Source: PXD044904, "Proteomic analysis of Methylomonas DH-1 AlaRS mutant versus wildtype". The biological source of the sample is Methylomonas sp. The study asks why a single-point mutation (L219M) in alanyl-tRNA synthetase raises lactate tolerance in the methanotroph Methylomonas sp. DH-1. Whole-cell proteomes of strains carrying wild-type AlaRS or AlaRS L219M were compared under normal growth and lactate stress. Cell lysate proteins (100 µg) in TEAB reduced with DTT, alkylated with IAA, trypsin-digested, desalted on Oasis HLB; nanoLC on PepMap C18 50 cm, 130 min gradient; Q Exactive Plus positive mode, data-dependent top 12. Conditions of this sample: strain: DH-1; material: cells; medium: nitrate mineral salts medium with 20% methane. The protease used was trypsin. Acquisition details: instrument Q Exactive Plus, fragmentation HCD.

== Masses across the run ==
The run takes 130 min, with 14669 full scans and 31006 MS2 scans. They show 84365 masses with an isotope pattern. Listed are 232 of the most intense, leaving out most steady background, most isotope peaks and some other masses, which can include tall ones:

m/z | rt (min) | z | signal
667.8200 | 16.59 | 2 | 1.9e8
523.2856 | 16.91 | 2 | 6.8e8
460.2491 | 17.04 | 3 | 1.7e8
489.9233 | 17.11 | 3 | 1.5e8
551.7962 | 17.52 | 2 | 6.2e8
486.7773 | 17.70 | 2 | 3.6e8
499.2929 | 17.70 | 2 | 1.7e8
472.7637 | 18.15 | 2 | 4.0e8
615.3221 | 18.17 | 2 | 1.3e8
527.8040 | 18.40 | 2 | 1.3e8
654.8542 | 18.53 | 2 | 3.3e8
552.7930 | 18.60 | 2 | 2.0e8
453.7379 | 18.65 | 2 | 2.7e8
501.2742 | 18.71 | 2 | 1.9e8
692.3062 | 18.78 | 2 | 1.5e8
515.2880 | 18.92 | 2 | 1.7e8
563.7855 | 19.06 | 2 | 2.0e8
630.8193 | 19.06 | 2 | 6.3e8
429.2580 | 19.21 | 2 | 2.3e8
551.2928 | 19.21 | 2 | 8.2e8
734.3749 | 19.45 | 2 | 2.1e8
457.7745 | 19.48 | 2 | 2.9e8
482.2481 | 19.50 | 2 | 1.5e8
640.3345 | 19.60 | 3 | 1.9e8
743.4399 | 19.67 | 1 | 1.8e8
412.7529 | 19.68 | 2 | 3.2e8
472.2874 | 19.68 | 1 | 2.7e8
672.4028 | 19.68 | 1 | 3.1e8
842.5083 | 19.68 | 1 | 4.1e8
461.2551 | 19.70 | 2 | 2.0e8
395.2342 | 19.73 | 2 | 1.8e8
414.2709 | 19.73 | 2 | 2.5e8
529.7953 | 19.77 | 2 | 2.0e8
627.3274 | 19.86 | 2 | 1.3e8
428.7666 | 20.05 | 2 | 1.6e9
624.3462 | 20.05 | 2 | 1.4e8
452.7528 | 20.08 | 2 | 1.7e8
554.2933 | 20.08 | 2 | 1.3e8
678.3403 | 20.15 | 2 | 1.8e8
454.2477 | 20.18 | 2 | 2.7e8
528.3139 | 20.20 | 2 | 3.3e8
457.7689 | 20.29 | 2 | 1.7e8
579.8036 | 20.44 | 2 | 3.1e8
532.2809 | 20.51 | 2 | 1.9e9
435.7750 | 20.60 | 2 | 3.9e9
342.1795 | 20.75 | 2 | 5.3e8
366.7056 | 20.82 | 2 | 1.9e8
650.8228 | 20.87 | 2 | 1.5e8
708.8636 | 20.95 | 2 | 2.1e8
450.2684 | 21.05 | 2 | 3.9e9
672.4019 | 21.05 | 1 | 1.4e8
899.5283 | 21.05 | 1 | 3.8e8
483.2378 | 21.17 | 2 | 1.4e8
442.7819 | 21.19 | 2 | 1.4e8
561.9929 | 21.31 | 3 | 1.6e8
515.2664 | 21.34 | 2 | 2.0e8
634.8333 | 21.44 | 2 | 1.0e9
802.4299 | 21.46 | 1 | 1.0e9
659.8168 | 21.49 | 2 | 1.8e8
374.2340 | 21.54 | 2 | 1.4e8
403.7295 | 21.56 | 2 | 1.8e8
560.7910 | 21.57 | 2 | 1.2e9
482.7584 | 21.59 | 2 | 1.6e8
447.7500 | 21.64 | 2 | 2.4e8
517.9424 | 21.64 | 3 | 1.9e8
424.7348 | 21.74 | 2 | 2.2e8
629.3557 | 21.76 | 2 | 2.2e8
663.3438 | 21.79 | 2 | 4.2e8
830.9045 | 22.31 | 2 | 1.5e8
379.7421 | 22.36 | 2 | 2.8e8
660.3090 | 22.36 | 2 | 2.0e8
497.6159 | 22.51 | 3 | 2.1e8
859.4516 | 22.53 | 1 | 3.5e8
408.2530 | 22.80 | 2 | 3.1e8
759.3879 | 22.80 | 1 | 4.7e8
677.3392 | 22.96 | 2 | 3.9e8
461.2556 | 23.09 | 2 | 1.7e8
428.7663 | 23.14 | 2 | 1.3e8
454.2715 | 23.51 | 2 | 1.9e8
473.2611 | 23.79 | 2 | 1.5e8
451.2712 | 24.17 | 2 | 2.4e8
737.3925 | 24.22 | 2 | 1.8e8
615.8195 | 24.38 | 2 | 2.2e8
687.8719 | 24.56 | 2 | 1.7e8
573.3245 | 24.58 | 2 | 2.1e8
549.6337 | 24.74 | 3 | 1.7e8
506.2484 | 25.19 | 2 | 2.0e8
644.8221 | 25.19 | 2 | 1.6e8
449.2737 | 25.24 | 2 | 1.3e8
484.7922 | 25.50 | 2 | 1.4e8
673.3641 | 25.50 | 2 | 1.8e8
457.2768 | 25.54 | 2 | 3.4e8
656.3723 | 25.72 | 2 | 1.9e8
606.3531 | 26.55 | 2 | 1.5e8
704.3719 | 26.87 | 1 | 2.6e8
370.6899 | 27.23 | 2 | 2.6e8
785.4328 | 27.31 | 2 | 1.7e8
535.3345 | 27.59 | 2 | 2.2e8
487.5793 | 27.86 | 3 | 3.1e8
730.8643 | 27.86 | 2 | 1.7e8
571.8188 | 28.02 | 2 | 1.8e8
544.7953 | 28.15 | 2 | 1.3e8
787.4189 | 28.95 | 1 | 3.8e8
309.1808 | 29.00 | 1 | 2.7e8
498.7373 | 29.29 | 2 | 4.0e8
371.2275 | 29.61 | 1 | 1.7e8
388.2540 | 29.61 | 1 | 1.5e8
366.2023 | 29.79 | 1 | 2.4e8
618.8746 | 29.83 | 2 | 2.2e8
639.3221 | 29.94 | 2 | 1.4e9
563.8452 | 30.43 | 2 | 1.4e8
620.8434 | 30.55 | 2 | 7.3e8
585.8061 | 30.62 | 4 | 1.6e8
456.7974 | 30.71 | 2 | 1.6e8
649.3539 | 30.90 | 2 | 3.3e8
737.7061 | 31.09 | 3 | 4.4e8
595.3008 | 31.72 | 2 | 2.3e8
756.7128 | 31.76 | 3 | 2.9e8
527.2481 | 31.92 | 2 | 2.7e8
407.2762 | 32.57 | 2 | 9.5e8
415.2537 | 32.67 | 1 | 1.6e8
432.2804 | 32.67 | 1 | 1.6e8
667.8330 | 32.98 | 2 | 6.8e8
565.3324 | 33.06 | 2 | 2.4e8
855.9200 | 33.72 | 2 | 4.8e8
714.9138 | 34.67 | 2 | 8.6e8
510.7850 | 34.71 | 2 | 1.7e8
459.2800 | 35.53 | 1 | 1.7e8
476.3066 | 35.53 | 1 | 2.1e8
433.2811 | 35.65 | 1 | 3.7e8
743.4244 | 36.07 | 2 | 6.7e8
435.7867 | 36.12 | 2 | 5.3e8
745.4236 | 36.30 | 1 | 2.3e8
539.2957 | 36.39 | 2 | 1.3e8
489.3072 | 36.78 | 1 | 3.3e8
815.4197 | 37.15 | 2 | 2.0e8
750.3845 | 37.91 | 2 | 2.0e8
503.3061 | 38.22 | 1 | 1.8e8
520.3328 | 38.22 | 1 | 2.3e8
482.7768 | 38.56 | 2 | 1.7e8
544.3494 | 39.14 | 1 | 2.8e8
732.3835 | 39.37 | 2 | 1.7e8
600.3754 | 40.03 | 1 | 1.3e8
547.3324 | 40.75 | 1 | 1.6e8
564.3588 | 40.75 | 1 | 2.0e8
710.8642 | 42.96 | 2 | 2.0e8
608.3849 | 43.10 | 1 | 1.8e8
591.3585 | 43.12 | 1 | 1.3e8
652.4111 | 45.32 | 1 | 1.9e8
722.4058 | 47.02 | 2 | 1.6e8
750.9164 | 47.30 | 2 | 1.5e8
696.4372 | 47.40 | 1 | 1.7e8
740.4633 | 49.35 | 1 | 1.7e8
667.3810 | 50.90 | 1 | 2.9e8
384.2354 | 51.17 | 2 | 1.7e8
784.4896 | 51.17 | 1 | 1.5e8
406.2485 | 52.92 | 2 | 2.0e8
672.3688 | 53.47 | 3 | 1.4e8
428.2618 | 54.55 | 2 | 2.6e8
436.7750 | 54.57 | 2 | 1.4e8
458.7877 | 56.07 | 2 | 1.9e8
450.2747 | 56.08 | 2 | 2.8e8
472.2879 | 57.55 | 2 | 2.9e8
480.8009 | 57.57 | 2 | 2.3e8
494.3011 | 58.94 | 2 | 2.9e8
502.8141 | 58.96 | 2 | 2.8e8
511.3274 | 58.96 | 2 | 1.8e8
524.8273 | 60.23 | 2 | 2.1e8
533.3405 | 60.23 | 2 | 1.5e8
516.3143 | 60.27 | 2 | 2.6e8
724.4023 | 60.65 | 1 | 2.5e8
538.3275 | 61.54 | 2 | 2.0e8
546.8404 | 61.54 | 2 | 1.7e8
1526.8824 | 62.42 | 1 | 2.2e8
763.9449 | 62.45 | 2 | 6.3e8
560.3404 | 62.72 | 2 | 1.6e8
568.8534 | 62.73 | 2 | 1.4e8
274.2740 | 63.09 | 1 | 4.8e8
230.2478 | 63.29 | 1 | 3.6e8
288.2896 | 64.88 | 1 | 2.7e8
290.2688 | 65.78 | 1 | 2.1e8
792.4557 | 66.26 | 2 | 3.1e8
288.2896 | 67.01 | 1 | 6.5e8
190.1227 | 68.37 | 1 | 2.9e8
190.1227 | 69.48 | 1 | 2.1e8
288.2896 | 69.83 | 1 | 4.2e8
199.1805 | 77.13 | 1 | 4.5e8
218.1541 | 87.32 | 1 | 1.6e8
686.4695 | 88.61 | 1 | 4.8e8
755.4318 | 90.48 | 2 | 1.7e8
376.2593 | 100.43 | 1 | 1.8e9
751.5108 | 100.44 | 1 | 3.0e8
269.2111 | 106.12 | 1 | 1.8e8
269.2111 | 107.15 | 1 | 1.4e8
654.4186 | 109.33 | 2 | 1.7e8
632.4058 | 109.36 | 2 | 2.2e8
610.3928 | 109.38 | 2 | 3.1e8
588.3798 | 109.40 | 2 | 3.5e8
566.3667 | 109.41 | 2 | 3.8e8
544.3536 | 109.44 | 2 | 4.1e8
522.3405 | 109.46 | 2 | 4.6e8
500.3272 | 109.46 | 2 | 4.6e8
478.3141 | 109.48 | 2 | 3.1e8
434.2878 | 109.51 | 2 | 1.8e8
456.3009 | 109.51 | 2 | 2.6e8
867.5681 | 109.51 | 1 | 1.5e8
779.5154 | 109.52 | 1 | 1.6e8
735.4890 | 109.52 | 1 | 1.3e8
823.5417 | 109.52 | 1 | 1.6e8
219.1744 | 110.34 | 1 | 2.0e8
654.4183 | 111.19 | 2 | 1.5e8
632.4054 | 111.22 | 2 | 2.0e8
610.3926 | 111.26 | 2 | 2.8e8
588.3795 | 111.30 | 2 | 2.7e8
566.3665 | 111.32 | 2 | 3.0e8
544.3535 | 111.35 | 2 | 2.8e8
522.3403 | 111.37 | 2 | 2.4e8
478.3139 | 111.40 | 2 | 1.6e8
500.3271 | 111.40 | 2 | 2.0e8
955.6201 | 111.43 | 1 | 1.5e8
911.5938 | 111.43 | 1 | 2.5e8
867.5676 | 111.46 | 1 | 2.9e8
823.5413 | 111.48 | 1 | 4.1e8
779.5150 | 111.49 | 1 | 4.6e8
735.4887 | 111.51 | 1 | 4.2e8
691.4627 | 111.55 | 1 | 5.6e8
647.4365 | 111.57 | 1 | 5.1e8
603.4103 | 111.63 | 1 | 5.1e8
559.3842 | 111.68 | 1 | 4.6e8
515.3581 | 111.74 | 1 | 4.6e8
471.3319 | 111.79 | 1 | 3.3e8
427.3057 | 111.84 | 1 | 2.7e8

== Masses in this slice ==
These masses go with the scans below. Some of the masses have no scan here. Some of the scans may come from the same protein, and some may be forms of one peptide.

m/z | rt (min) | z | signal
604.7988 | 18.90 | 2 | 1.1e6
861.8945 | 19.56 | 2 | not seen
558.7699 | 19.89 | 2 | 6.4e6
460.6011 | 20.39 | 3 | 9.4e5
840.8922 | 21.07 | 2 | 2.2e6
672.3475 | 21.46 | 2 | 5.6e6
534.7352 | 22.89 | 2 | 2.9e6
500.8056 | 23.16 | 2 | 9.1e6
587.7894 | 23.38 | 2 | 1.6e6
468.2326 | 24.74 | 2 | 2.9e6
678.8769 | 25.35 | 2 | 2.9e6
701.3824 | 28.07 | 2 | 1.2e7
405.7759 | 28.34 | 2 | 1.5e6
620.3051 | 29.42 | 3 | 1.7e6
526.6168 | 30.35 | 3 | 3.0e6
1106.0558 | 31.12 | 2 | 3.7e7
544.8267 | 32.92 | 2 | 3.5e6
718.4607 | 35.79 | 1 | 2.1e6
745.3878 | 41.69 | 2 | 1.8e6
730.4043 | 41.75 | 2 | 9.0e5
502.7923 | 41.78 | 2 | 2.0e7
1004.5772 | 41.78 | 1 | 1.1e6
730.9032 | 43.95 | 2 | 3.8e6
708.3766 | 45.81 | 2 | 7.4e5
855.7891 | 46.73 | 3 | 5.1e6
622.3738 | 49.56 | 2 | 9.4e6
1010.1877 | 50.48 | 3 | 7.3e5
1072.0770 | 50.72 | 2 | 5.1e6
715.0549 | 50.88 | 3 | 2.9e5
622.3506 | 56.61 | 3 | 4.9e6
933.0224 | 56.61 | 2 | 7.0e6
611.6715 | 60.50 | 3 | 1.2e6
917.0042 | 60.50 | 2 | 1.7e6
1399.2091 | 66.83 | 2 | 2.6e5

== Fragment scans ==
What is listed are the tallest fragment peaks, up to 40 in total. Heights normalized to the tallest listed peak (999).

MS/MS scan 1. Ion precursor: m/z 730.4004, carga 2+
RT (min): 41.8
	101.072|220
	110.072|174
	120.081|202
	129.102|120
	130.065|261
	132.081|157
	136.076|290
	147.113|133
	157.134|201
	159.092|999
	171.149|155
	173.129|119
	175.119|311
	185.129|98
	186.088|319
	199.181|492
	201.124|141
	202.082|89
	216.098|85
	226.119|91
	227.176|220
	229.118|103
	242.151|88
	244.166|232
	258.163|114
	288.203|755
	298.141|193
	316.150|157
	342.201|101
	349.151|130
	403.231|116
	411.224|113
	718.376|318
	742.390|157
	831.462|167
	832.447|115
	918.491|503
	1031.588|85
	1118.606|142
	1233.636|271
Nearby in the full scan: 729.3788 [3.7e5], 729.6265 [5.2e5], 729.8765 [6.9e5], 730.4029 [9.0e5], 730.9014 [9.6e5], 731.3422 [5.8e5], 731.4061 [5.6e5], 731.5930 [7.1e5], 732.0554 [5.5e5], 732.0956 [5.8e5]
Explained peaks: 175.12 -> y1 +R; 288.20 -> y2 +I; 403.23 -> y3 +D; 718.38 -> y6 +SID; 831.46 -> y7 +I; 918.49 -> y8 +S; 1118.61 -> y10 +SL; 1233.64 -> y11 +D; 227.18 -> b2 +IL; 342.20 -> b3 +D; 411.22 -> b4-H2O; 199.18 -> a2; 173.13 -> int(SL-CO); 201.12 -> int(SL); 229.12 -> int(LD); 298.14 -> int(LDS-H2O); 316.15 -> int(LDS)
Rank 1: ILDSLSISIDDIR (confidence 0.99)

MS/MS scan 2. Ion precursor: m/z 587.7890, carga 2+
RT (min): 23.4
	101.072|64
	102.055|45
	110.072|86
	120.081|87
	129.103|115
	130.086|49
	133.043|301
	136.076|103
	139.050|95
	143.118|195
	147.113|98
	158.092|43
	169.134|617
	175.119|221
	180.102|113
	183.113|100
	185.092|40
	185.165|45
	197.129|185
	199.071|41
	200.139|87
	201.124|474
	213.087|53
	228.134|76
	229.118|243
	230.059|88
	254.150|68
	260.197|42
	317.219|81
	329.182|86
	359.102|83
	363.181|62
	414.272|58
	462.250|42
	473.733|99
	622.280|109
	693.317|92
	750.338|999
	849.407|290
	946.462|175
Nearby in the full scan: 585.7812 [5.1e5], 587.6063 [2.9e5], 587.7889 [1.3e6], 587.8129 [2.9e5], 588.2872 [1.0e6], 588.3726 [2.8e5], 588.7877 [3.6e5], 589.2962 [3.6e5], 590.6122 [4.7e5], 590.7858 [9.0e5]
Explained peaks: 175.12 -> y1 +R; 363.18 -> y3 +GM; 462.25 -> y4 +V; 622.28 -> y5 +C[+57.0215]; 693.32 -> y6 +A; 750.34 -> y7 +G; 849.41 -> y8 +V; 946.46 -> y9 +P; 473.73 -> y9++; 229.12 -> b2 +LD; 158.09 -> y1-NH3; 201.12 -> a2; 169.13 -> int(PV-CO); 185.09 -> int(DP-CO); 197.13 -> int(PV); 213.09 -> int(DP); 228.13 -> int(VGA); 254.15 -> int(PVG); 133.04 -> Imm-C(cam)
Rank 1: LDPVGAC[+57.0215]VGMR (confidence 0.99)

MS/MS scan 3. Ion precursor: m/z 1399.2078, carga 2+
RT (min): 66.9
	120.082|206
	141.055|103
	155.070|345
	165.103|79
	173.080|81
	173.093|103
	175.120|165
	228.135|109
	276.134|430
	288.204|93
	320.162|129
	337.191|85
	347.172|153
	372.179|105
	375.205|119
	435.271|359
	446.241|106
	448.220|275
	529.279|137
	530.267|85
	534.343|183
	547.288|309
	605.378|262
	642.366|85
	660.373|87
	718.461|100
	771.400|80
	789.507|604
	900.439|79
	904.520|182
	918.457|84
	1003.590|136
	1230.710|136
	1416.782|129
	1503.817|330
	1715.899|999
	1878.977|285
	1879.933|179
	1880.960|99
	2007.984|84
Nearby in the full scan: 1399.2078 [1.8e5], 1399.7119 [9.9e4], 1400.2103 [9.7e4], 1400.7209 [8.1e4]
Explained peaks: none made
Rank 1: unassigned

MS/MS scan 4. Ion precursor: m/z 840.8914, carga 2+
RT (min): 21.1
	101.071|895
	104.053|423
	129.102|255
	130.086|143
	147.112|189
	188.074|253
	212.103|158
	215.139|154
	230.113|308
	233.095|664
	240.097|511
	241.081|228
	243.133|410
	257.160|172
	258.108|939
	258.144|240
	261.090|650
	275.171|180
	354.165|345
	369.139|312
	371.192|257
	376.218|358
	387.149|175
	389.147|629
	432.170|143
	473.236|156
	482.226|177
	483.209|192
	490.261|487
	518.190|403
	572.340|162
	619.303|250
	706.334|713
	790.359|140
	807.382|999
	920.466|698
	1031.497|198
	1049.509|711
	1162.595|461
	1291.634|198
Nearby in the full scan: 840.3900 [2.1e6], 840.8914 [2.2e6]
Explained peaks: 147.11 -> y1 +K; 275.17 -> y2 +Q; 376.22 -> y3 +T; 490.26 -> y4 +N; 619.30 -> y5 +E; 706.33 -> y6 +S; 807.38 -> y7 +T; 920.47 -> y8 +L; 1049.51 -> y9 +E; 1162.60 -> y10 +L; 1291.63 -> y11 +E; 261.09 -> b2 +ME; 389.15 -> b3 +Q; 518.19 -> b4 +E; 129.10 -> y1-H2O; 130.09 -> y1-NH3; 257.16 -> y2-H2O; 258.14 -> y2-NH3; 473.24 -> y4-NH3; 790.36 -> y7-NH3; 1031.50 -> y9-H2O; 233.10 -> a2; 212.10 -> int(TQ-H2O); 215.14 -> int(LT); 230.11 -> int(TQ); 240.10 -> int(EQ-H2O); 243.13 -> int(EL); 258.11 -> int(EQ); 369.14 -> int(EQE-H2O); 371.19 -> int(QEL); 387.15 -> int(EQE); 432.17 -> int(TSEN); 101.07 -> Imm-Q; 104.05 -> Imm-M
Rank 1: MEQELELTSENTQK via the M+1 peak (confidence 0.99)

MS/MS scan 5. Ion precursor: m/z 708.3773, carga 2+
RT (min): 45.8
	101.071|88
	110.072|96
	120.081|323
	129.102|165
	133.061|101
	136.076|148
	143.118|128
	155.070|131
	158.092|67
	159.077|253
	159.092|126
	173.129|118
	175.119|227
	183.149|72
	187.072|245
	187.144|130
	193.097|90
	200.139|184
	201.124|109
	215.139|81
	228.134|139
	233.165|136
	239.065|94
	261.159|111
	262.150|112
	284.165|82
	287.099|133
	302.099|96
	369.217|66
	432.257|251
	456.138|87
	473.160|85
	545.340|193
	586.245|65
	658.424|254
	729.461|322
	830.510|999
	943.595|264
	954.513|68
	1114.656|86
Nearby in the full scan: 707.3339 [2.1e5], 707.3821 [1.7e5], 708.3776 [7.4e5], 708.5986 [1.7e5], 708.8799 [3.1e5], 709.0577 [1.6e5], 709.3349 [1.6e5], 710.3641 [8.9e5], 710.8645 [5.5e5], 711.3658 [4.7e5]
Explained peaks: 175.12 -> y1 +R; 262.15 -> y2 +S; 432.26 -> y4 +GL; 545.34 -> y5 +L; 658.42 -> y6 +L; 729.46 -> y7 +A; 830.51 -> y8 +T; 943.60 -> y9 +I; 1114.66 -> y11 +GN; 187.07 -> b2 +DA; 302.10 -> b3 +D; 473.16 -> b5 +GN; 586.25 -> b6 +I; 158.09 -> y1-NH3; 456.14 -> b5-NH3; 159.08 -> a2; 173.13 -> int(LS-CO); 187.14 -> int(IT-CO); 200.14 -> int(NI-CO); 201.12 -> int(LS); 215.14 -> int(IT); 228.13 -> int(NI); 287.10 -> int(DGN)
Rank 1: DADGNITALLGLSR (confidence 0.99)

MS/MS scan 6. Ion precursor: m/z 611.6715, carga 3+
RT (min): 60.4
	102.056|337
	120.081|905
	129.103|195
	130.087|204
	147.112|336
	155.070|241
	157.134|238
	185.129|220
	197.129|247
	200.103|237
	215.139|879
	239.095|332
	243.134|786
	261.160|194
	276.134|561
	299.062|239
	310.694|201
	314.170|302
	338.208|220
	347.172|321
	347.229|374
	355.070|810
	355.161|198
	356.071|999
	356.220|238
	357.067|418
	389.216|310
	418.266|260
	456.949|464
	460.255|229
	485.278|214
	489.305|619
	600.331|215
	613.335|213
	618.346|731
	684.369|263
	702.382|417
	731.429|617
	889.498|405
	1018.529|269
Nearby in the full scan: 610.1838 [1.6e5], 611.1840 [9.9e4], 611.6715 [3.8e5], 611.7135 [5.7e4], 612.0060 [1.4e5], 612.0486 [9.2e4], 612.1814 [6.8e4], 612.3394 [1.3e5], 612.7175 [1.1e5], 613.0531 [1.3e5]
Explained peaks: 147.11 -> y1 +K; 347.23 -> y3 +TV; 418.27 -> y4 +A; 489.31 -> y5 +A; 618.35 -> y6 +E; 731.43 -> y7 +L; 889.50 -> y9 +SA; 243.13 -> b2 +EI; 356.22 -> b3 +I; 702.38 -> b6 +FQA; 129.10 -> y1-H2O; 130.09 -> y1-NH3; 600.33 -> y6-H2O; 338.21 -> b3-H2O; 485.28 -> b4-H2O; 613.34 -> b5-H2O; 684.37 -> b6-H2O; 102.06 -> a1; 215.14 -> a2; 157.13 -> int(AI-CO); 185.13 -> int(AI); 200.10 -> int(QA); 261.16 -> int(IF); 276.13 -> int(FQ); 314.17 -> int(AIE); 347.17 -> int(FQA); 389.22 -> int(IFQ); 460.26 -> int(IFQA); 120.08 -> Imm-F
Rank 1: EIIFQAIESALEAATVK (confidence 0.50); alternatively ELIFQAIESALEAATVK (confidence 0.50)
I/L variants: identical fragment masses.

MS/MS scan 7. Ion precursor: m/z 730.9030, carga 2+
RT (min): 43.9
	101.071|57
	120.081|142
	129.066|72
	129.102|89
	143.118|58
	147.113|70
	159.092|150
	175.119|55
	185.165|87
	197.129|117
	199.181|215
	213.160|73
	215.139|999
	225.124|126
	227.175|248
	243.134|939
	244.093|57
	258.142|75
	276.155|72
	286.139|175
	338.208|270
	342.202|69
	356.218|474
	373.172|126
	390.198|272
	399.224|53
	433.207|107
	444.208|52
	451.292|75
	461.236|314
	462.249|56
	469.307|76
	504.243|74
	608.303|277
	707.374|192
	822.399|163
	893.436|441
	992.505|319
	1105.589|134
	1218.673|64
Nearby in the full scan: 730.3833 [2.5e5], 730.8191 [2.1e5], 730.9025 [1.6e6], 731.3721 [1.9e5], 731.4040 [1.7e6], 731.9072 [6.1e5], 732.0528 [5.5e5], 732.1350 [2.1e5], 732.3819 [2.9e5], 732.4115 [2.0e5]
Explained peaks: 147.11 -> y1 +K; 276.16 -> y2 +E; 390.20 -> y3 +N; 461.24 -> y4 +A; 608.30 -> y5 +F; 707.37 -> y6 +V; 822.40 -> y7 +D; 893.44 -> y8 +A; 992.51 -> y9 +V; 1105.59 -> y10 +L; 1218.67 -> y11 +L; 243.13 -> b2 +EI; 356.22 -> b3 +L; 469.31 -> b4 +L; 129.10 -> y1-H2O; 258.14 -> y2-H2O; 373.17 -> y3-NH3; 444.21 -> y4-NH3; 225.12 -> b2-H2O; 338.21 -> b3-H2O; 451.29 -> b4-H2O; 215.14 -> a2; 185.17 -> int(LV-CO); 199.18 -> int(IL-CO); 213.16 -> int(LV); 227.18 -> int(IL); 244.09 -> int(NE); 286.14 -> int(VAD); 399.22 -> int(LVAD); 433.21 -> int(ADVF); 120.08 -> Imm-F
Rank 1: EILLVADVFANEK (confidence 0.99)

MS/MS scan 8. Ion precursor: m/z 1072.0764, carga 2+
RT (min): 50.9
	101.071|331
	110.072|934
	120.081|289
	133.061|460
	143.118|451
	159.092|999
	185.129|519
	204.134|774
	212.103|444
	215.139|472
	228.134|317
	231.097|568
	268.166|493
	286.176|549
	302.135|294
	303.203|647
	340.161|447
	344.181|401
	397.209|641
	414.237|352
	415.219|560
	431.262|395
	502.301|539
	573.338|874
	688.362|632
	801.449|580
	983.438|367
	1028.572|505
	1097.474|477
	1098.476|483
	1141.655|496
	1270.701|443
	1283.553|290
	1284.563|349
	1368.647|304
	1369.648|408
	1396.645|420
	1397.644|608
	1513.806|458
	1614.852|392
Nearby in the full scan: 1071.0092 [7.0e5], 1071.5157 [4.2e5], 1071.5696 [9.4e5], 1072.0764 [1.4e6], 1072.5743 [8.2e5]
Explained peaks: 204.13 -> y2 +GK; 303.20 -> y3 +V; 431.26 -> y4 +Q; 502.30 -> y5 +A; 573.34 -> y6 +A; 688.36 -> y7 +D; 801.45 -> y8 +L; 1028.57 -> y10 +NI; 1141.66 -> y11 +L; 1270.70 -> y12 +E; 1513.81 -> y14 +GW; 1614.85 -> y15 +T; 185.13 -> b2 +LA; 286.18 -> b3 +T; 415.22 -> b4 +E; 414.24 -> y4-NH3; 268.17 -> b3-H2O; 397.21 -> b4-H2O; 215.14 -> int(LT); 228.13 -> int(LN); 231.10 -> int(TE); 302.14 -> int(ATE); 344.18 -> int(TEL); 101.07 -> Imm-Q; 159.09 -> Imm-W
Rank 1: LATELTGWELNILDAAQVGK via the M+1 peak (confidence 0.99)

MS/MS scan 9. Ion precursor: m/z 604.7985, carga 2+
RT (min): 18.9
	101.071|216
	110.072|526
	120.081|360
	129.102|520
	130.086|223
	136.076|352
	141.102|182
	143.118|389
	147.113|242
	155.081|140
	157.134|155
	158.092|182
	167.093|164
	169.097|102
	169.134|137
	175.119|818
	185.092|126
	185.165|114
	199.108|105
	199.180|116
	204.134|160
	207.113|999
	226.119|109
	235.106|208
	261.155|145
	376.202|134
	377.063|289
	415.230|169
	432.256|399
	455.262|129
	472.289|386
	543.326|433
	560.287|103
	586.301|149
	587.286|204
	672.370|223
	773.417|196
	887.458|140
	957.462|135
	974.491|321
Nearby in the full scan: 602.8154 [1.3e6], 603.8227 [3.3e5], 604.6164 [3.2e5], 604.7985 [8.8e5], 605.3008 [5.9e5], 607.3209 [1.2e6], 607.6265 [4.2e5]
Explained peaks: 175.12 -> y1 +R; 472.29 -> y4 +PSI; 543.33 -> y5 +A; 672.37 -> y6 +E; 773.42 -> y7 +T; 887.46 -> y8 +N; 974.49 -> y9 +S; 235.11 -> b2 +SF; 158.09 -> y1-NH3; 455.26 -> y4-NH3; 957.46 -> y9-NH3; 207.11 -> a2; 141.10 -> int(AP-CO); 169.10 -> int(AP); 185.09 -> int(PS); 120.08 -> Imm-F
Rank 1: SFSNTEAPSIR (confidence 0.99)

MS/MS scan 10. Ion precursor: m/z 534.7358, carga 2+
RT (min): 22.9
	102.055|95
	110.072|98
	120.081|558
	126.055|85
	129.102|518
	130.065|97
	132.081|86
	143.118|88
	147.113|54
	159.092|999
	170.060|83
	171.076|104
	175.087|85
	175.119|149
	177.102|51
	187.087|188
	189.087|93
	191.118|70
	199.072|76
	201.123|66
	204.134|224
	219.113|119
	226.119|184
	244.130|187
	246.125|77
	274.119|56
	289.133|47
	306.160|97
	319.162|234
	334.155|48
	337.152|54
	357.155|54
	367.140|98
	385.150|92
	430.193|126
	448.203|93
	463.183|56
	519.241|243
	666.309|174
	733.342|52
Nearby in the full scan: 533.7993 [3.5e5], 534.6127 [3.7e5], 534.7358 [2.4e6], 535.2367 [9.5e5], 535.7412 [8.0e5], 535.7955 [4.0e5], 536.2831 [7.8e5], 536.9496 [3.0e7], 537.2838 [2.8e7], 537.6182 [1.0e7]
Explained peaks: 204.13 -> y2 +KG; 319.16 -> y3 +D; 448.20 -> y4 +E; 519.24 -> y5 +A; 666.31 -> y6 +F; 430.19 -> y4-H2O; 199.07 -> b2-H2O; 385.15 -> b3-H2O; 102.06 -> a1; 189.09 -> a2; 191.12 -> int(FA-CO); 219.11 -> int(FA); 244.13 -> int(DK); 246.13 -> int(SW-CO); 274.12 -> int(SW); 306.16 -> int(WF-CO); 334.16 -> int(WF); 463.18 -> int(FAED); 120.08 -> Imm-F; 159.09 -> Imm-W
Rank 1: ESWFAEDKG (confidence 0.95)

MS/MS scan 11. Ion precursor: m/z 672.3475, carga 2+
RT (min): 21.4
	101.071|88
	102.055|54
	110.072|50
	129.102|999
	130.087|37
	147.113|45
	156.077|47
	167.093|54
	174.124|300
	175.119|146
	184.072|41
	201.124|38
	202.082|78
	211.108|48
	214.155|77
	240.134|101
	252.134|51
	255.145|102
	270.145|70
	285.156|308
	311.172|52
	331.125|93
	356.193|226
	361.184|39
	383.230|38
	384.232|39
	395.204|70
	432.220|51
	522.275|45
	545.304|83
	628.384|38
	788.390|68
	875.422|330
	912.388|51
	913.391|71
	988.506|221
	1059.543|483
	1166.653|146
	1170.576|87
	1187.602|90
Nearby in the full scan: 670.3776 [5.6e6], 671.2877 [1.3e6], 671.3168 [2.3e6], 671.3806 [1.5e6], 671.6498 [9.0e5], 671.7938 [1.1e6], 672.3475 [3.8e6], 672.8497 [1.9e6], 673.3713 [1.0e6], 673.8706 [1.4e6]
Explained peaks: 175.12 -> y1 +R; 361.18 -> y3 +GE; 432.22 -> y4 +A; 545.30 -> y5 +L; 788.39 -> y7 +NE; 875.42 -> y8 +S; 988.51 -> y9 +I; 1059.54 -> y10 +A; 1187.60 -> y11 +Q; 285.16 -> b2 +[+57.0215]-VQ; 356.19 -> b3 +A; 1170.58 -> y11-NH3; 129.10 -> a1; 184.07 -> int(SN-H2O); 201.12 -> int(IS); 202.08 -> int(SN); 331.13 -> int(SNE); 101.07 -> Imm-Q; 102.06 -> Imm-E
Rank 1: [+57.0215]-VQAISNELAGER (confidence 0.85)

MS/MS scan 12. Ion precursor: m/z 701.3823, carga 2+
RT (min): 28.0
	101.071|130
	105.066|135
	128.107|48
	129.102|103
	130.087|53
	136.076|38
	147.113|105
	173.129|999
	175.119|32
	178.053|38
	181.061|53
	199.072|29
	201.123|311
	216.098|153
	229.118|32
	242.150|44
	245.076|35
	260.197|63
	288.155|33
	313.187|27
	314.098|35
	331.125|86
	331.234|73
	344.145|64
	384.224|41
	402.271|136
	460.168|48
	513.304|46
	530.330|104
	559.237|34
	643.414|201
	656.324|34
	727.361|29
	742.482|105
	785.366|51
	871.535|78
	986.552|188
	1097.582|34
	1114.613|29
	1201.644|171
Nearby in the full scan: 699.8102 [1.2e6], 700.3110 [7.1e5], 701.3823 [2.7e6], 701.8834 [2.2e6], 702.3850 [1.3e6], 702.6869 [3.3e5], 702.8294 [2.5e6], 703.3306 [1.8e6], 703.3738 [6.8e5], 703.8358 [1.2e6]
Explained peaks: 147.11 -> y1 +K; 260.20 -> y2 +L; 331.23 -> y3 +A; 402.27 -> y4 +A; 530.33 -> y5 +Q; 643.41 -> y6 +L; 742.48 -> y7 +V; 986.55 -> y9 +DE; 1114.61 -> y10 +Q; 1201.64 -> y11 +S; 201.12 -> b2 +TV; 288.16 -> b3 +S; 129.10 -> y1-H2O; 130.09 -> y1-NH3; 513.30 -> y5-NH3; 1097.58 -> y10-NH3; 173.13 -> a2; 216.10 -> int(SQ); 229.12 -> int(EV); 242.15 -> int(LQ); 245.08 -> int(DE); 313.19 -> int(LQA); 331.13 -> int(SQD); 344.15 -> int(DEV); 384.22 -> int(LQAA); 460.17 -> int(SQDE); 101.07 -> Imm-Q
Rank 1: TVSQDEVLQAALK (confidence 0.99)

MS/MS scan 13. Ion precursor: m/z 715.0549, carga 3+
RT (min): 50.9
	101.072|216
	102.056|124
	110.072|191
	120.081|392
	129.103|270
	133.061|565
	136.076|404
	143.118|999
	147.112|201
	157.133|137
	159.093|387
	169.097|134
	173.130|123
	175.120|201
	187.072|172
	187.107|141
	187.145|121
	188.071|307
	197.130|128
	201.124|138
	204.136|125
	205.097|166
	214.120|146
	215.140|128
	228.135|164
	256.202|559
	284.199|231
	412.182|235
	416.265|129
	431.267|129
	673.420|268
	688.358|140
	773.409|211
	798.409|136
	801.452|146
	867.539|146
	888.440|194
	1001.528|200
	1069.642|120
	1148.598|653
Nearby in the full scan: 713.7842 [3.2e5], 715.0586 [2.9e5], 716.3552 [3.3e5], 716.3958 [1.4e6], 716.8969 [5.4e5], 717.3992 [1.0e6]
Explained peaks: 147.11 -> y1 +K; 204.14 -> y2 +G; 431.27 -> y4 +QV; 688.36 -> y7 +DAA; 801.45 -> y8 +L; 129.10 -> y1-H2O; 187.11 -> y2-NH3; 157.13 -> a2; 101.07 -> Imm-Q; 102.06 -> Imm-E; 159.09 -> Imm-W
Rank 1: LATELTGWELNILDAAQVGK via the M+1 peak (confidence 0.75)

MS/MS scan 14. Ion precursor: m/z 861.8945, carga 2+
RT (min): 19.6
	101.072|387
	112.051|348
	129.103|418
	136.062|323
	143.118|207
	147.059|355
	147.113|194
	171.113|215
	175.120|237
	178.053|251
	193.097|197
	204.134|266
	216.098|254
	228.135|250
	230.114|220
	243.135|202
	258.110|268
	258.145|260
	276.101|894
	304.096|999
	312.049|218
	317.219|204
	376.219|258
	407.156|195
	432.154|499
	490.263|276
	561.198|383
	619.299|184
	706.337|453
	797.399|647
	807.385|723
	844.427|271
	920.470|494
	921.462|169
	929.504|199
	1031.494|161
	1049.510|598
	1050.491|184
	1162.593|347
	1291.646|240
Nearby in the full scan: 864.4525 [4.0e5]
Explained peaks: 147.11 -> y1 +K; 376.22 -> y3 +TQ; 490.26 -> y4 +N; 619.30 -> y5 +E; 706.34 -> y6 +S; 807.39 -> y7 +T; 920.47 -> y8 +L; 1049.51 -> y9 +E; 1162.59 -> y10 +L; 1291.65 -> y11 +E; 304.10 -> b2 +[+43.0058]-ME; 432.15 -> b3 +Q; 561.20 -> b4 +E; 129.10 -> y1-H2O; 258.15 -> y2-NH3; 1031.49 -> y9-H2O; 147.06 -> a1; 276.10 -> a2; 216.10 -> int(NT); 230.11 -> int(TQ); 243.14 -> int(EL); 258.11 -> int(EQ); 101.07 -> Imm-Q
Rank 1: [+43.0058]-MEQELELTSENTQK (confidence 0.85)

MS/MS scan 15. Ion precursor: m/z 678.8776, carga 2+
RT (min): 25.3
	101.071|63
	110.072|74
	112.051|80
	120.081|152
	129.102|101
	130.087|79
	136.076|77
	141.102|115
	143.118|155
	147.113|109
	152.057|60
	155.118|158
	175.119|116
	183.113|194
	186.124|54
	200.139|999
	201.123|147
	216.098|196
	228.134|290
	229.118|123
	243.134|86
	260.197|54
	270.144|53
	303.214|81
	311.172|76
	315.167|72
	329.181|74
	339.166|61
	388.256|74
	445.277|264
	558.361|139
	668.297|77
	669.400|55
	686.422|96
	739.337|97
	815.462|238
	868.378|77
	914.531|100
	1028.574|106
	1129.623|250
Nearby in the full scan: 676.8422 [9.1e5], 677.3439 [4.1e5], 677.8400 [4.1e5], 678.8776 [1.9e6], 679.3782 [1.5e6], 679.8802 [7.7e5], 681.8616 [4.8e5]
Explained peaks: 147.11 -> y1 +K; 260.20 -> y2 +I; 388.26 -> y4 +GA; 445.28 -> y5 +G; 558.36 -> y6 +I; 686.42 -> y7 +Q; 815.46 -> y8 +E; 914.53 -> y9 +V; 1028.57 -> y10 +N; 1129.62 -> y11 +T; 228.13 -> b2 +NI; 329.18 -> b3 +T; 129.10 -> y1-H2O; 130.09 -> y1-NH3; 669.40 -> y7-NH3; 311.17 -> b3-H2O; 200.14 -> a2; 201.12 -> int(VE-CO); 216.10 -> int(TN); 229.12 -> int(VE); 315.17 -> int(TNV); 101.07 -> Imm-Q
Rank 1: NITNVEQIGGAIK (confidence 0.99)

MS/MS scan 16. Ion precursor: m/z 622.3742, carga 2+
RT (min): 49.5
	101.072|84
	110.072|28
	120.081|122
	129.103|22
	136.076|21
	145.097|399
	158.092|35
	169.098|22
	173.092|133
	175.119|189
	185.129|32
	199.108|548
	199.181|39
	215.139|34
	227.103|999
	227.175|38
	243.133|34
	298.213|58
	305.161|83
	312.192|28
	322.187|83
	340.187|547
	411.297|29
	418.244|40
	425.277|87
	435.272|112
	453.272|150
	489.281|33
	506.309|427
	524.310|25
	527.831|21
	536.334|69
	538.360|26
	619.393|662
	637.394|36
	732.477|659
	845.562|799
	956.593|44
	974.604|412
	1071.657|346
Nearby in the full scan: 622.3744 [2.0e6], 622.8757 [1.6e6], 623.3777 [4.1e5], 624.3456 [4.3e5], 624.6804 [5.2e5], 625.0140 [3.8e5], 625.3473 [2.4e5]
Explained peaks: 175.12 -> y1 +R; 322.19 -> y2 +F; 435.27 -> y3 +L; 506.31 -> y4 +A; 619.39 -> y5 +I; 732.48 -> y6 +L; 845.56 -> y7 +L; 974.60 -> y8 +E; 1071.66 -> y9 +P; 536.33 -> y9++; 173.09 -> b2 +TA; 158.09 -> y1-NH3; 305.16 -> y2-NH3; 418.24 -> y3-NH3; 489.28 -> y4-NH3; 956.59 -> y8-H2O; 145.10 -> a2; 169.10 -> int(AP); 185.13 -> int(IA); 199.11 -> int(PE-CO); 199.18 -> int(LL-CO); 215.14 -> int(EL-CO); 227.10 -> int(PE); 227.18 -> int(LL); 243.13 -> int(EL); 298.21 -> int(LIA); 340.19 -> int(PEL); 411.30 -> int(LLIA); 453.27 -> int(PELL); 637.39 -> int(PELLIA); 120.08 -> Imm-F
Rank 1: TAPELLIALFR (confidence 0.99)

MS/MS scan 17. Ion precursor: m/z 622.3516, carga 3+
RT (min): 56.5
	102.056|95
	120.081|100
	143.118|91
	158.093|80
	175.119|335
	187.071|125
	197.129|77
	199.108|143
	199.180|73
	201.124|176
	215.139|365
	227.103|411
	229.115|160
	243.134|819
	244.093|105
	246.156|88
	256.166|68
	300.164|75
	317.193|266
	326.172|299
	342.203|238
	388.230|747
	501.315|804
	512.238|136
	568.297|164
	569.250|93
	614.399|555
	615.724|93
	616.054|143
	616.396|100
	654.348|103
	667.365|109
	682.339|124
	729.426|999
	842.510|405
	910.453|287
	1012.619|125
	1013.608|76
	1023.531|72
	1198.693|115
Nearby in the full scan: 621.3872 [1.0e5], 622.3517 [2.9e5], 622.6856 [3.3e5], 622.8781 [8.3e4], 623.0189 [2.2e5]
Explained peaks: 175.12 -> y1 +R; 246.16 -> y2 +A; 317.19 -> y3 +A; 388.23 -> y4 +A; 501.32 -> y5 +L; 614.40 -> y6 +I; 729.43 -> y7 +D; 842.51 -> y8 +I; 1012.62 -> y10 +GL; 243.13 -> b2 +LE; 342.20 -> b3 +V; 568.30 -> b5 +PE; 667.37 -> b6 +V; 910.45 -> b9 +GEG; 1023.53 -> b10 +L; 158.09 -> y1-NH3; 300.16 -> y3-NH3; 215.14 -> a2; 187.07 -> int(GE); 197.13 -> int(VP); 199.11 -> int(PE-CO); 227.10 -> int(PE); 244.09 -> int(GEG); 256.17 -> int(LAA); 326.17 -> int(EVP); 512.24 -> int(PEVGE); 102.06 -> Imm-E
Rank 1: LEVPEVGEGLIDILAAAR (confidence 0.99)

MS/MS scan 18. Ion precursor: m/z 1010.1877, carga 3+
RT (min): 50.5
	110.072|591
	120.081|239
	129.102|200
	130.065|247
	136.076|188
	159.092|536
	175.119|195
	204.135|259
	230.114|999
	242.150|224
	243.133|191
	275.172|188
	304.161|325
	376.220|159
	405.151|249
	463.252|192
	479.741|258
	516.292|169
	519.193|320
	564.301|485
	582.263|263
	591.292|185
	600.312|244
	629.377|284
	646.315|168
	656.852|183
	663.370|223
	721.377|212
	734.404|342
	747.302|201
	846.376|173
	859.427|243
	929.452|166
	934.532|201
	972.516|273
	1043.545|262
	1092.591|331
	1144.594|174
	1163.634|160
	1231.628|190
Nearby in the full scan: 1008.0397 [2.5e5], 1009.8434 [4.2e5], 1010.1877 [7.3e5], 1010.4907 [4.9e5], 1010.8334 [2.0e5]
Explained peaks: 175.12 -> y1 +R; 516.29 -> y5; 629.38 -> y6 +L; 859.43 -> y8 +DD; 972.52 -> y9 +L; 1043.55 -> y10 +A; 1144.59 -> y11 +T; 1231.63 -> y12 +S; 591.29 -> b5; 479.74 -> b9++; 600.31 -> b11++ +LQ; 656.85 -> b12++ +L; 721.38 -> b13++ +E; 242.15 -> int(LGA); 110.07 -> Imm-H
Rank 1: QHPEVPAQALQLEILESTALDDLGAVNR via the M+1 peak (confidence 0.85)

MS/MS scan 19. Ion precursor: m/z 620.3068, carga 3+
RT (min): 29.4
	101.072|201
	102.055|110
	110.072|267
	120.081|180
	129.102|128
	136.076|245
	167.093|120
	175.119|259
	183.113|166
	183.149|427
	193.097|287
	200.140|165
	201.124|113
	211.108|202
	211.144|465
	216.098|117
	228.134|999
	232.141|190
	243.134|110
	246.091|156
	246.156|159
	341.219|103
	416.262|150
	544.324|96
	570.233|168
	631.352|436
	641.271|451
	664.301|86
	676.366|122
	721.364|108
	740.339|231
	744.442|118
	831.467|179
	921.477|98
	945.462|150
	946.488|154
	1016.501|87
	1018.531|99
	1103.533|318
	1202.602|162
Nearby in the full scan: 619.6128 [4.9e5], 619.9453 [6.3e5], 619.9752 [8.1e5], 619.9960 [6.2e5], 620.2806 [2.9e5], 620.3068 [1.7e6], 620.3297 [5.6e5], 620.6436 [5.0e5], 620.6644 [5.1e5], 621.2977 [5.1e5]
Explained peaks: 175.12 -> y1 +R; 232.14 -> y2 +G; 416.26 -> y4 +AI; 544.32 -> y5 +Q; 631.35 -> y6 +S; 744.44 -> y7 +L; 831.47 -> y8 +S; 946.49 -> y9 +D; 570.23 -> b5; 641.27 -> b6 +A; 740.34 -> b7 +V; 341.22 -> int(VAVA); 101.07 -> Imm-Q; 110.07 -> Imm-H
Rank 1: HSMDVAVATDSLSQAIGR via the M+1 peak (confidence 0.99)

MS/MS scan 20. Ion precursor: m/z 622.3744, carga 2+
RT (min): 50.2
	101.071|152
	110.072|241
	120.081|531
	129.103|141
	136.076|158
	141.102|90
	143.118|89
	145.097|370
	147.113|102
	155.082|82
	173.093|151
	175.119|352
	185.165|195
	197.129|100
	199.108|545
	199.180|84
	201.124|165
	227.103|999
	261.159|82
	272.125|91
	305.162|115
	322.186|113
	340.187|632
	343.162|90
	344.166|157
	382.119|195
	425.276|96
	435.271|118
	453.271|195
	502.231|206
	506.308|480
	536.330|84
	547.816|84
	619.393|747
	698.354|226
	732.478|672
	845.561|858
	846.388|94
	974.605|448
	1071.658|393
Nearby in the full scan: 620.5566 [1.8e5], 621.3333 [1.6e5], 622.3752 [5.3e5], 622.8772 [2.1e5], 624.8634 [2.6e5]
The same precursor as scan 16. Shared peaks include that scan's y3, y4, y5, y6, y7, y8, y9 and y9++.
Explained peaks: 175.12 -> y1 +R; 322.19 -> y2 +F; 435.27 -> y3 +L; 506.31 -> y4 +A; 619.39 -> y5 +I; 732.48 -> y6 +L; 845.56 -> y7 +L; 974.61 -> y8 +E; 1071.66 -> y9 +P; 536.33 -> y9++; 173.09 -> b2 +TA; 305.16 -> y2-NH3; 155.08 -> b2-H2O; 145.10 -> a2; 199.11 -> int(PE-CO); 227.10 -> int(PE); 261.16 -> int(LF); 340.19 -> int(PEL); 453.27 -> int(PELL); 120.08 -> Imm-F
Rank 1: TAPELLIALFR (confidence 0.99)

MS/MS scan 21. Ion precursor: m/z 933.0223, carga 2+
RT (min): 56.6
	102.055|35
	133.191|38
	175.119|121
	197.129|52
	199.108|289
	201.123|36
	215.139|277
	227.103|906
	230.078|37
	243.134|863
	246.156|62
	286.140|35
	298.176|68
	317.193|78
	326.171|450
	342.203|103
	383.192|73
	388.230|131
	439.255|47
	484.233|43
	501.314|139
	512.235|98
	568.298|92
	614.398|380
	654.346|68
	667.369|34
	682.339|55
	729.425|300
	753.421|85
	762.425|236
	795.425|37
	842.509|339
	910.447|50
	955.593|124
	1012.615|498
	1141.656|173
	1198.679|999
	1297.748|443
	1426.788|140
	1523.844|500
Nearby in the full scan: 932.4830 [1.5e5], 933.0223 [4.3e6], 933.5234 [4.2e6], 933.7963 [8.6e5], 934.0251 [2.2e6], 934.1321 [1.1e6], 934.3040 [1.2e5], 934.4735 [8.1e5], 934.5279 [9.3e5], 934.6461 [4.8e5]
The same neutral mass as scan 17, at another charge and at about the same time. Shared peaks include scan 17's y2, y3, y4, y5, y6, y7, y8 and y10.
Explained peaks: 175.12 -> y1 +R; 246.16 -> y2 +A; 317.19 -> y3 +A; 388.23 -> y4 +A; 501.31 -> y5 +L; 614.40 -> y6 +I; 729.43 -> y7 +D; 842.51 -> y8 +I; 955.59 -> y9 +L; 1012.62 -> y10 +G; 1141.66 -> y11 +E; 1198.68 -> y12 +G; 1297.75 -> y13 +V; 1426.79 -> y14 +E; 1523.84 -> y15 +P; 762.43 -> y15++; 243.13 -> b2 +LE; 342.20 -> b3 +V; 439.26 -> b4 +P; 568.30 -> b5 +E; 667.37 -> b6 +V; 910.45 -> b9 +GEG; 753.42 -> y15-H2O++; 215.14 -> a2; 197.13 -> int(VP); 199.11 -> int(PE-CO); 227.10 -> int(PE); 286.14 -> int(EVG); 326.17 -> int(EVP); 383.19 -> int(PEVG); 512.24 -> int(PEVGE); 102.06 -> Imm-E
Rank 1: LEVPEVGEGLIDILAAAR (confidence 0.99)

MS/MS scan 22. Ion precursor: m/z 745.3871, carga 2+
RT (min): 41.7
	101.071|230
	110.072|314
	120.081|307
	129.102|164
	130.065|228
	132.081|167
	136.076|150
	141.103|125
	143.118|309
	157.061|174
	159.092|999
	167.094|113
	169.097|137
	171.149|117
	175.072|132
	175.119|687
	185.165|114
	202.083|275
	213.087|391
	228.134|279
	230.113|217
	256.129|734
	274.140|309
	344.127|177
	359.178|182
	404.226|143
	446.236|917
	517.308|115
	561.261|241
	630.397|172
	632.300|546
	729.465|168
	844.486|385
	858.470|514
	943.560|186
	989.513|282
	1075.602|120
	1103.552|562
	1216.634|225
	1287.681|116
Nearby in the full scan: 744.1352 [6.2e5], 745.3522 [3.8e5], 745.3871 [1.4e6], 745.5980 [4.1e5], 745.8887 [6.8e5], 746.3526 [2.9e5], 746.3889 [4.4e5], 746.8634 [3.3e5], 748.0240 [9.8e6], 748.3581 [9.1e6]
Explained peaks: 175.12 -> y1 +R; 404.23 -> y4 +AAS; 517.31 -> y5 +L; 630.40 -> y6 +L; 729.47 -> y7 +V; 844.49 -> y8 +D; 943.56 -> y9 +V; 202.08 -> b2 +SN
Rank 1: SNPDMVDVLLAASR via the M+2 peak (confidence 0.90)

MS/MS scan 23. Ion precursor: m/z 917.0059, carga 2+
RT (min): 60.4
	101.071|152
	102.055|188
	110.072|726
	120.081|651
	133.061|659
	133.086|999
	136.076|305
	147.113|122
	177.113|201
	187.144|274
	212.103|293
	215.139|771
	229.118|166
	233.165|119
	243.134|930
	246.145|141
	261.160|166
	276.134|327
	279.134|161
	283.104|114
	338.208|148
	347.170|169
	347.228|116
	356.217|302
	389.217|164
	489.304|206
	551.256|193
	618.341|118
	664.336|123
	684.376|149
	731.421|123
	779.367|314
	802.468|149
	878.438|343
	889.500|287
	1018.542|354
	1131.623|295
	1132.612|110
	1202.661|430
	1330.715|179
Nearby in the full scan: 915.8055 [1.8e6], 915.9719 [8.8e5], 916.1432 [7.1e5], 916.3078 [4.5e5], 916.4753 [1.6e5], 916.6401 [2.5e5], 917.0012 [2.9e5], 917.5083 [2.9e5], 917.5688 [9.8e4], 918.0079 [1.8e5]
Explained peaks: 147.11 -> y1 +K; 347.23 -> y3 +TV; 489.30 -> y5 +AA; 618.34 -> y6 +E; 731.42 -> y7 +L; 802.47 -> y8 +A; 889.50 -> y9 +S; 1018.54 -> y10 +E; 1131.62 -> y11 +I; 1202.66 -> y12 +A; 1330.72 -> y13 +Q; 243.13 -> b2 +EI; 356.22 -> b3 +I; 338.21 -> b3-H2O; 684.38 -> b6-H2O; 102.06 -> a1; 215.14 -> a2; 233.17 -> int(IF-CO); 261.16 -> int(IF); 276.13 -> int(FQ); 347.17 -> int(FQA); 389.22 -> int(IFQ); 101.07 -> Imm-Q; 120.08 -> Imm-F
Rank 1: EIIFQAIESALEAATVK (confidence 0.50); alternatively ELIFQAIESALEAATVK (confidence 0.50)
I/L variants: identical fragment masses.

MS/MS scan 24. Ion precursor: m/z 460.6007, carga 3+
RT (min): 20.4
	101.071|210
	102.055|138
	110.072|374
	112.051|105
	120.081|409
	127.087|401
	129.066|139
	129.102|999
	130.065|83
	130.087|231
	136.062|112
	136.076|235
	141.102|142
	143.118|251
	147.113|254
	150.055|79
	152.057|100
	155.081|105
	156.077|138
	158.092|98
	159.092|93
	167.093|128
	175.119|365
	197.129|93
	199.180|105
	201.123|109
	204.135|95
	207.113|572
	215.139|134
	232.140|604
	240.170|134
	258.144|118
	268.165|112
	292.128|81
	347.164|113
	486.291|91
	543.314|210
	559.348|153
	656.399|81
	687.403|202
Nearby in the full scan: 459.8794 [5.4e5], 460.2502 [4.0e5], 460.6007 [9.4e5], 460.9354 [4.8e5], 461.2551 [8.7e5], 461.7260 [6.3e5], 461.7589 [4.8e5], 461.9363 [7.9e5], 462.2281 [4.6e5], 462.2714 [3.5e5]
Explained peaks: 147.11 -> y1 +K; 486.29 -> y4 +PLE; 543.31 -> y5 +G; 656.40 -> y6 +L; 129.07 -> b2 +AG; 129.10 -> y1-H2O; 130.09 -> y1-NH3; 258.14 -> y2-H2O; 101.07 -> a2; 102.06 -> Imm-E
Rank 1: AGLKPEQLGPLEK (confidence 0.90)

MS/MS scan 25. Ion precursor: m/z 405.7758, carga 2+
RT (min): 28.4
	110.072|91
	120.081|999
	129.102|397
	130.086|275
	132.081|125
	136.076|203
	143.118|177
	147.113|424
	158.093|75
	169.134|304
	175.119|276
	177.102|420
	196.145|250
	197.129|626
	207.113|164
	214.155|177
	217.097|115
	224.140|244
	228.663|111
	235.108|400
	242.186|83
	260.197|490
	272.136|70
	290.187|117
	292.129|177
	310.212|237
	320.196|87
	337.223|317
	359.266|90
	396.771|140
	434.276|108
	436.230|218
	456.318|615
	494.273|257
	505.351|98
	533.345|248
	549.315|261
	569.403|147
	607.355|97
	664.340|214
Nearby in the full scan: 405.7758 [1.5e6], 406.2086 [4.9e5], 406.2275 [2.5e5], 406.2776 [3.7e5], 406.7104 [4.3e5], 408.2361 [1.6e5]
Explained peaks: 147.11 -> y1 +K; 260.20 -> y2 +L; 359.27 -> y3 +V; 456.32 -> y4 +P; 228.66 -> y4++; 569.40 -> y5 +L; 129.10 -> y1-H2O; 130.09 -> y1-NH3; 242.19 -> y2-H2O; 224.14 -> b2-H2O; 337.22 -> b3-H2O; 434.28 -> b4-H2O; 533.35 -> b5-H2O; 214.16 -> a2; 396.77 -> parent-H2O++; 310.21 -> int(LPV)
Rank 1: QLLPVLK (confidence 0.99)

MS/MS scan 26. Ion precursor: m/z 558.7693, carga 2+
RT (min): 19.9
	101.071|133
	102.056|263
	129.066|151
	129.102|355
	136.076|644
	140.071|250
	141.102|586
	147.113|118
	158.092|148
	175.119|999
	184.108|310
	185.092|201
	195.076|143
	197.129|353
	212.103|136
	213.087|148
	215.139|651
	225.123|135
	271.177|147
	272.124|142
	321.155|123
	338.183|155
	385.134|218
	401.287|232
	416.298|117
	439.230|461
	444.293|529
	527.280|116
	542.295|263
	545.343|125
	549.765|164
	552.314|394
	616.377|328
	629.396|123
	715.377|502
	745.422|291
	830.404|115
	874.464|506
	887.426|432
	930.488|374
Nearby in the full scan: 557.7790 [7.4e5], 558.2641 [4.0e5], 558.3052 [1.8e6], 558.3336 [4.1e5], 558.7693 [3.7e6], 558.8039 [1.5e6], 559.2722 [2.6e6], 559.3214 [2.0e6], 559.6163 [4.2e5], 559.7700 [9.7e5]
Explained peaks: 175.12 -> y1 +R; 338.18 -> y2 +Y; 439.23 -> y3 +T; 552.31 -> y4 +L; 715.38 -> y5 +Y; 830.40 -> y6 +D; 887.43 -> y7 +G; 158.09 -> y1-NH3; 321.16 -> y2-NH3; 212.10 -> b2-H2O; 213.09 -> b2-NH3; 385.13 -> b4-NH3; 101.07 -> a1; 549.77 -> parent-H2O++; 197.13 -> int(LT-H2O); 215.14 -> int(LT); 136.08 -> Imm-Y
Rank 1: QTGDYLTYR (confidence 0.99)

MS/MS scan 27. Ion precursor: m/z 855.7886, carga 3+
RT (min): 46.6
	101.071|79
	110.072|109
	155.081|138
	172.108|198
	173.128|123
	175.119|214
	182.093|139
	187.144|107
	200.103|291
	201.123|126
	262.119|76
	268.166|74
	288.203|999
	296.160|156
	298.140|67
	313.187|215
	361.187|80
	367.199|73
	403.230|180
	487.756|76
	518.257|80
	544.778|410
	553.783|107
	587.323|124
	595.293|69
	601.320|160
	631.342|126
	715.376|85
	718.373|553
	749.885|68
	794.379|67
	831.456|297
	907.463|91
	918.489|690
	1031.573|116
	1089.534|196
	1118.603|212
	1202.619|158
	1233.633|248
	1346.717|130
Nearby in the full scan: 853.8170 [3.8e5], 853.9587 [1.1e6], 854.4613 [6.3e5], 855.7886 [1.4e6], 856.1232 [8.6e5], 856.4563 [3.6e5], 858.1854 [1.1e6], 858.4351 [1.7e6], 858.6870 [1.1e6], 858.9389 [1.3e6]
Against scan 1, the neutral mass is about 1105.56 Da heavier. Recurring here: scan 1's y1, y2, y3, y6, y7, y8, y10 and y11.
Explained peaks: 175.12 -> y1 +R; 288.20 -> y2 +I; 403.23 -> y3 +D; 518.26 -> y4 +D; 631.34 -> y5 +I; 718.37 -> y6 +S; 831.46 -> y7 +I; 918.49 -> y8 +S; 1031.57 -> y9 +L; 1118.60 -> y10 +S; 1233.63 -> y11 +D; 1346.72 -> y12 +L; 200.10 -> b2 +QA; 313.19 -> b3 +I; 553.78 -> b10++; 182.09 -> b2-H2O; 296.16 -> b3-NH3; 367.20 -> b4-NH3; 487.76 -> b9-H2O++; 1089.53 -> b10-NH3; 544.78 -> b10-H2O++; 1202.62 -> b11-NH3; 601.32 -> b11-H2O++; 715.38 -> b13-H2O++; 101.07 -> a1; 172.11 -> a2; 173.13 -> int(SL-CO); 201.12 -> int(SL); 110.07 -> Imm-H
Rank 1: QAIAQTLHENILDSLSISIDDIR (confidence 0.99)

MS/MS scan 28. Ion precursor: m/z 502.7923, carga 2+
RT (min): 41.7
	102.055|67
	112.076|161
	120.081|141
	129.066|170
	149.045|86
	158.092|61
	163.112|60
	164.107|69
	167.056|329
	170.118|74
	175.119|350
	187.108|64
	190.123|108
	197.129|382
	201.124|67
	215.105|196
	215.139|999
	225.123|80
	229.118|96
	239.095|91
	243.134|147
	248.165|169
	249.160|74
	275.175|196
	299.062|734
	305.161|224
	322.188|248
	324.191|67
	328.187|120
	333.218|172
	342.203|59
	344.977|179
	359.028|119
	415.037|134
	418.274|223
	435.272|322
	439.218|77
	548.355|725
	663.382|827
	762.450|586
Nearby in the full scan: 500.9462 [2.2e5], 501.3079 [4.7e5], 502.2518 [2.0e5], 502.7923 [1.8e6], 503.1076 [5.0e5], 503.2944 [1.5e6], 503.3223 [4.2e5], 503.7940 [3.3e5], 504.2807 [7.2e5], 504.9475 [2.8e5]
Explained peaks: 175.12 -> y1 +R; 322.19 -> y2 +F; 435.27 -> y3 +L; 548.36 -> y4 +L; 663.38 -> y5 +D; 762.45 -> y6 +V; 243.13 -> b2 +EI; 342.20 -> b3 +V; 158.09 -> y1-NH3; 305.16 -> y2-NH3; 225.12 -> b2-H2O; 324.19 -> b3-H2O; 439.22 -> b4-H2O; 102.06 -> a1; 215.14 -> a2; 201.12 -> int(DL-CO); 229.12 -> int(DL); 328.19 -> int(IVD); 120.08 -> Imm-F
Rank 1: EIVDLLFR (confidence 0.99)

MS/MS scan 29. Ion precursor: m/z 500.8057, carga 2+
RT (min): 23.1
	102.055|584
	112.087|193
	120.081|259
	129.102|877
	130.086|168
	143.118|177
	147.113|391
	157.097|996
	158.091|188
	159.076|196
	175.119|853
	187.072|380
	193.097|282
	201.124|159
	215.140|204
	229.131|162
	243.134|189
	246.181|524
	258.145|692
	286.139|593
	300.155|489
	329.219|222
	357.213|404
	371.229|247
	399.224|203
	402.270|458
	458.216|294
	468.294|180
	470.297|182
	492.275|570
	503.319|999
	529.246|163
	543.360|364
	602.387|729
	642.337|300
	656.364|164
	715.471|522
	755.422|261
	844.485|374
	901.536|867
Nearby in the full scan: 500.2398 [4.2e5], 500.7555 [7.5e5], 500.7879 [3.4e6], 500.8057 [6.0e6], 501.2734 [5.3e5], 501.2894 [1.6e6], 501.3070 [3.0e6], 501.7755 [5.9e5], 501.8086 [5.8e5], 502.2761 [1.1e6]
Explained peaks: 147.11 -> y1 +K; 246.18 -> y2 +V; 402.27 -> y4 +GV; 503.32 -> y5 +T; 602.39 -> y6 +V; 715.47 -> y7 +L; 901.54 -> y9 +GE; 157.10 -> b2 +VG; 286.14 -> b3 +E; 399.22 -> b4 +L; 656.36 -> b7 +VTG; 755.42 -> b8 +V; 130.09 -> y1-NH3; 129.10 -> a2; 258.15 -> a3; 371.23 -> a4; 159.08 -> int(TG); 187.07 -> int(GE); 201.12 -> int(VT); 215.14 -> int(EL-CO); 243.13 -> int(EL); 300.16 -> int(GEL); 357.21 -> int(VTGV); 102.06 -> Imm-E
Rank 1: VGELVTGVVK (confidence 0.99)

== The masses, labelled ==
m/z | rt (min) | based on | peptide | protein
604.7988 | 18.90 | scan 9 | SFSNTEAPSIR | Alpha-2-macroglobulin (A0A291IDV1)
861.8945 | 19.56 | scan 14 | [+43.0058]-MEQELELTSENTQK | TetR family transcriptional regulator (A0A177N391)
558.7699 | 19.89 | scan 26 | QTGDYLTYR | nusA
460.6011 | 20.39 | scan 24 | AGLKPEQLGPLEK | Alpha-2-macroglobulin (A0A291IDV1)
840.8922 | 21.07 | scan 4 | MEQELELTSENTQK via the M+1 peak | TetR family transcriptional regulator (A0A177N391)
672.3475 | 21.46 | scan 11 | [+57.0215]-VQAISNELAGER | nusA
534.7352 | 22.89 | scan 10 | ESWFAEDKG | nusA
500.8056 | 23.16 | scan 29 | VGELVTGVVK | nusA
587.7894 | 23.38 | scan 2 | LDPVGAC[+57.0215]VGMR | nusA
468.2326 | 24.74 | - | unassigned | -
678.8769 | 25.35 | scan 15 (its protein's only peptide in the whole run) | NITNVEQIGGAIK | Pilus assembly protein PilM (A0A177NH25) (rests on one peptide)
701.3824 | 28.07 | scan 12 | TVSQDEVLQAALK | TetR family transcriptional regulator (A0A177N391)
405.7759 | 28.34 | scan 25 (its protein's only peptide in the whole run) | QLLPVLK | Mammalian cell entry protein (A0A177NSI7) (rests on one peptide)
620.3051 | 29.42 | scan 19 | HSMDVAVATDSLSQAIGR via the M+1 peak | nusA
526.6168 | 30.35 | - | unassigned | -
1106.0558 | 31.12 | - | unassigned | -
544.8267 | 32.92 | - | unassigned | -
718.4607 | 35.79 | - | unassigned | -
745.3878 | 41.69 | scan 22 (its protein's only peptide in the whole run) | SNPDMVDVLLAASR via the M+2 peak | Pilus assembly protein PilM (A0A177NH25) (rests on one peptide)
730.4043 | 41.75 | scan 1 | ILDSLSISIDDIR | TetR family transcriptional regulator (A0A177N391)
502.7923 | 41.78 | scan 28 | EIVDLLFR | TetR family transcriptional regulator (A0A177N391)
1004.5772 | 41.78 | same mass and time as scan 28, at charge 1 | EIVDLLFR | TetR family transcriptional regulator (A0A177N391)
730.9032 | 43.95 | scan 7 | EILLVADVFANEK | nusA
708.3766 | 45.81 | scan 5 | DADGNITALLGLSR | Diguanylate cyclase (A0A291IEZ8)
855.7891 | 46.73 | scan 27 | QAIAQTLHENILDSLSISIDDIR | TetR family transcriptional regulator (A0A177N391)
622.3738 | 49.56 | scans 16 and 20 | TAPELLIALFR | nusA
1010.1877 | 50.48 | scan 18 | QHPEVPAQALQLEILESTALDDLGAVNR via the M+1 peak | Diguanylate cyclase (A0A291IEZ8)
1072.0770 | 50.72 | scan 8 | LATELTGWELNILDAAQVGK via the M+1 peak | nusA
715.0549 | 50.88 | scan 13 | LATELTGWELNILDAAQVGK via the M+1 peak (uncertain) | nusA, if the peptide is right
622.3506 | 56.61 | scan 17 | LEVPEVGEGLIDILAAAR | nusA
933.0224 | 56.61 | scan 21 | LEVPEVGEGLIDILAAAR | nusA
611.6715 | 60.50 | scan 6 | EIIFQAIESALEAATVK (I or L uncertain) | nusA
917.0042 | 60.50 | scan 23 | EIIFQAIESALEAATVK (I or L uncertain) | nusA
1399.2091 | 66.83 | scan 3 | unassigned | -

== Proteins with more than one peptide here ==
- Scans 1, 4, 12, 14, 27 and 28: 5 peptides of TetR family transcriptional regulator (A1356_05645, A0A177N391, Methylomonas koyamae). These scans cover residues 1-14, 16-28, 63-85 and 97-104 of its 203 residues.
- Scans 2, 6, 7, 8, 10, 11, 16, 17, 19, 20, 21, 23, 26 and 29: 11 peptides of Transcription termination/antitermination protein NusA (nusA, A0A291IKG8, Methylomonas koyamae). These scans cover residues 5-17, 22-38, 53-61, 142-151, 208-236, 253-263, 267-278, 311-328, 335-354 and 495-503 of its 503 residues. Scan 13 may belong here too.
- Scans 5 and 18: 2 peptides of Diguanylate cyclase (A1356_19565, A0A291IEZ8, Methylomonas koyamae). These scans cover residues 672-685 and 1109-1136 of its 1381 residues.
- Scans 9 and 24: 2 peptides of Alpha-2-macroglobulin (A1356_22650, A0A291IDV1, Methylomonas koyamae). These scans cover residues 44-54 and 1144-1156 of its 1626 residues.
- Scans 15 and 22: 2 peptides of Pilus assembly protein PilM (A1356_13135, A0A177NH25, Methylomonas koyamae). These scans cover residues 52-64 and 133-146 of its 353 residues.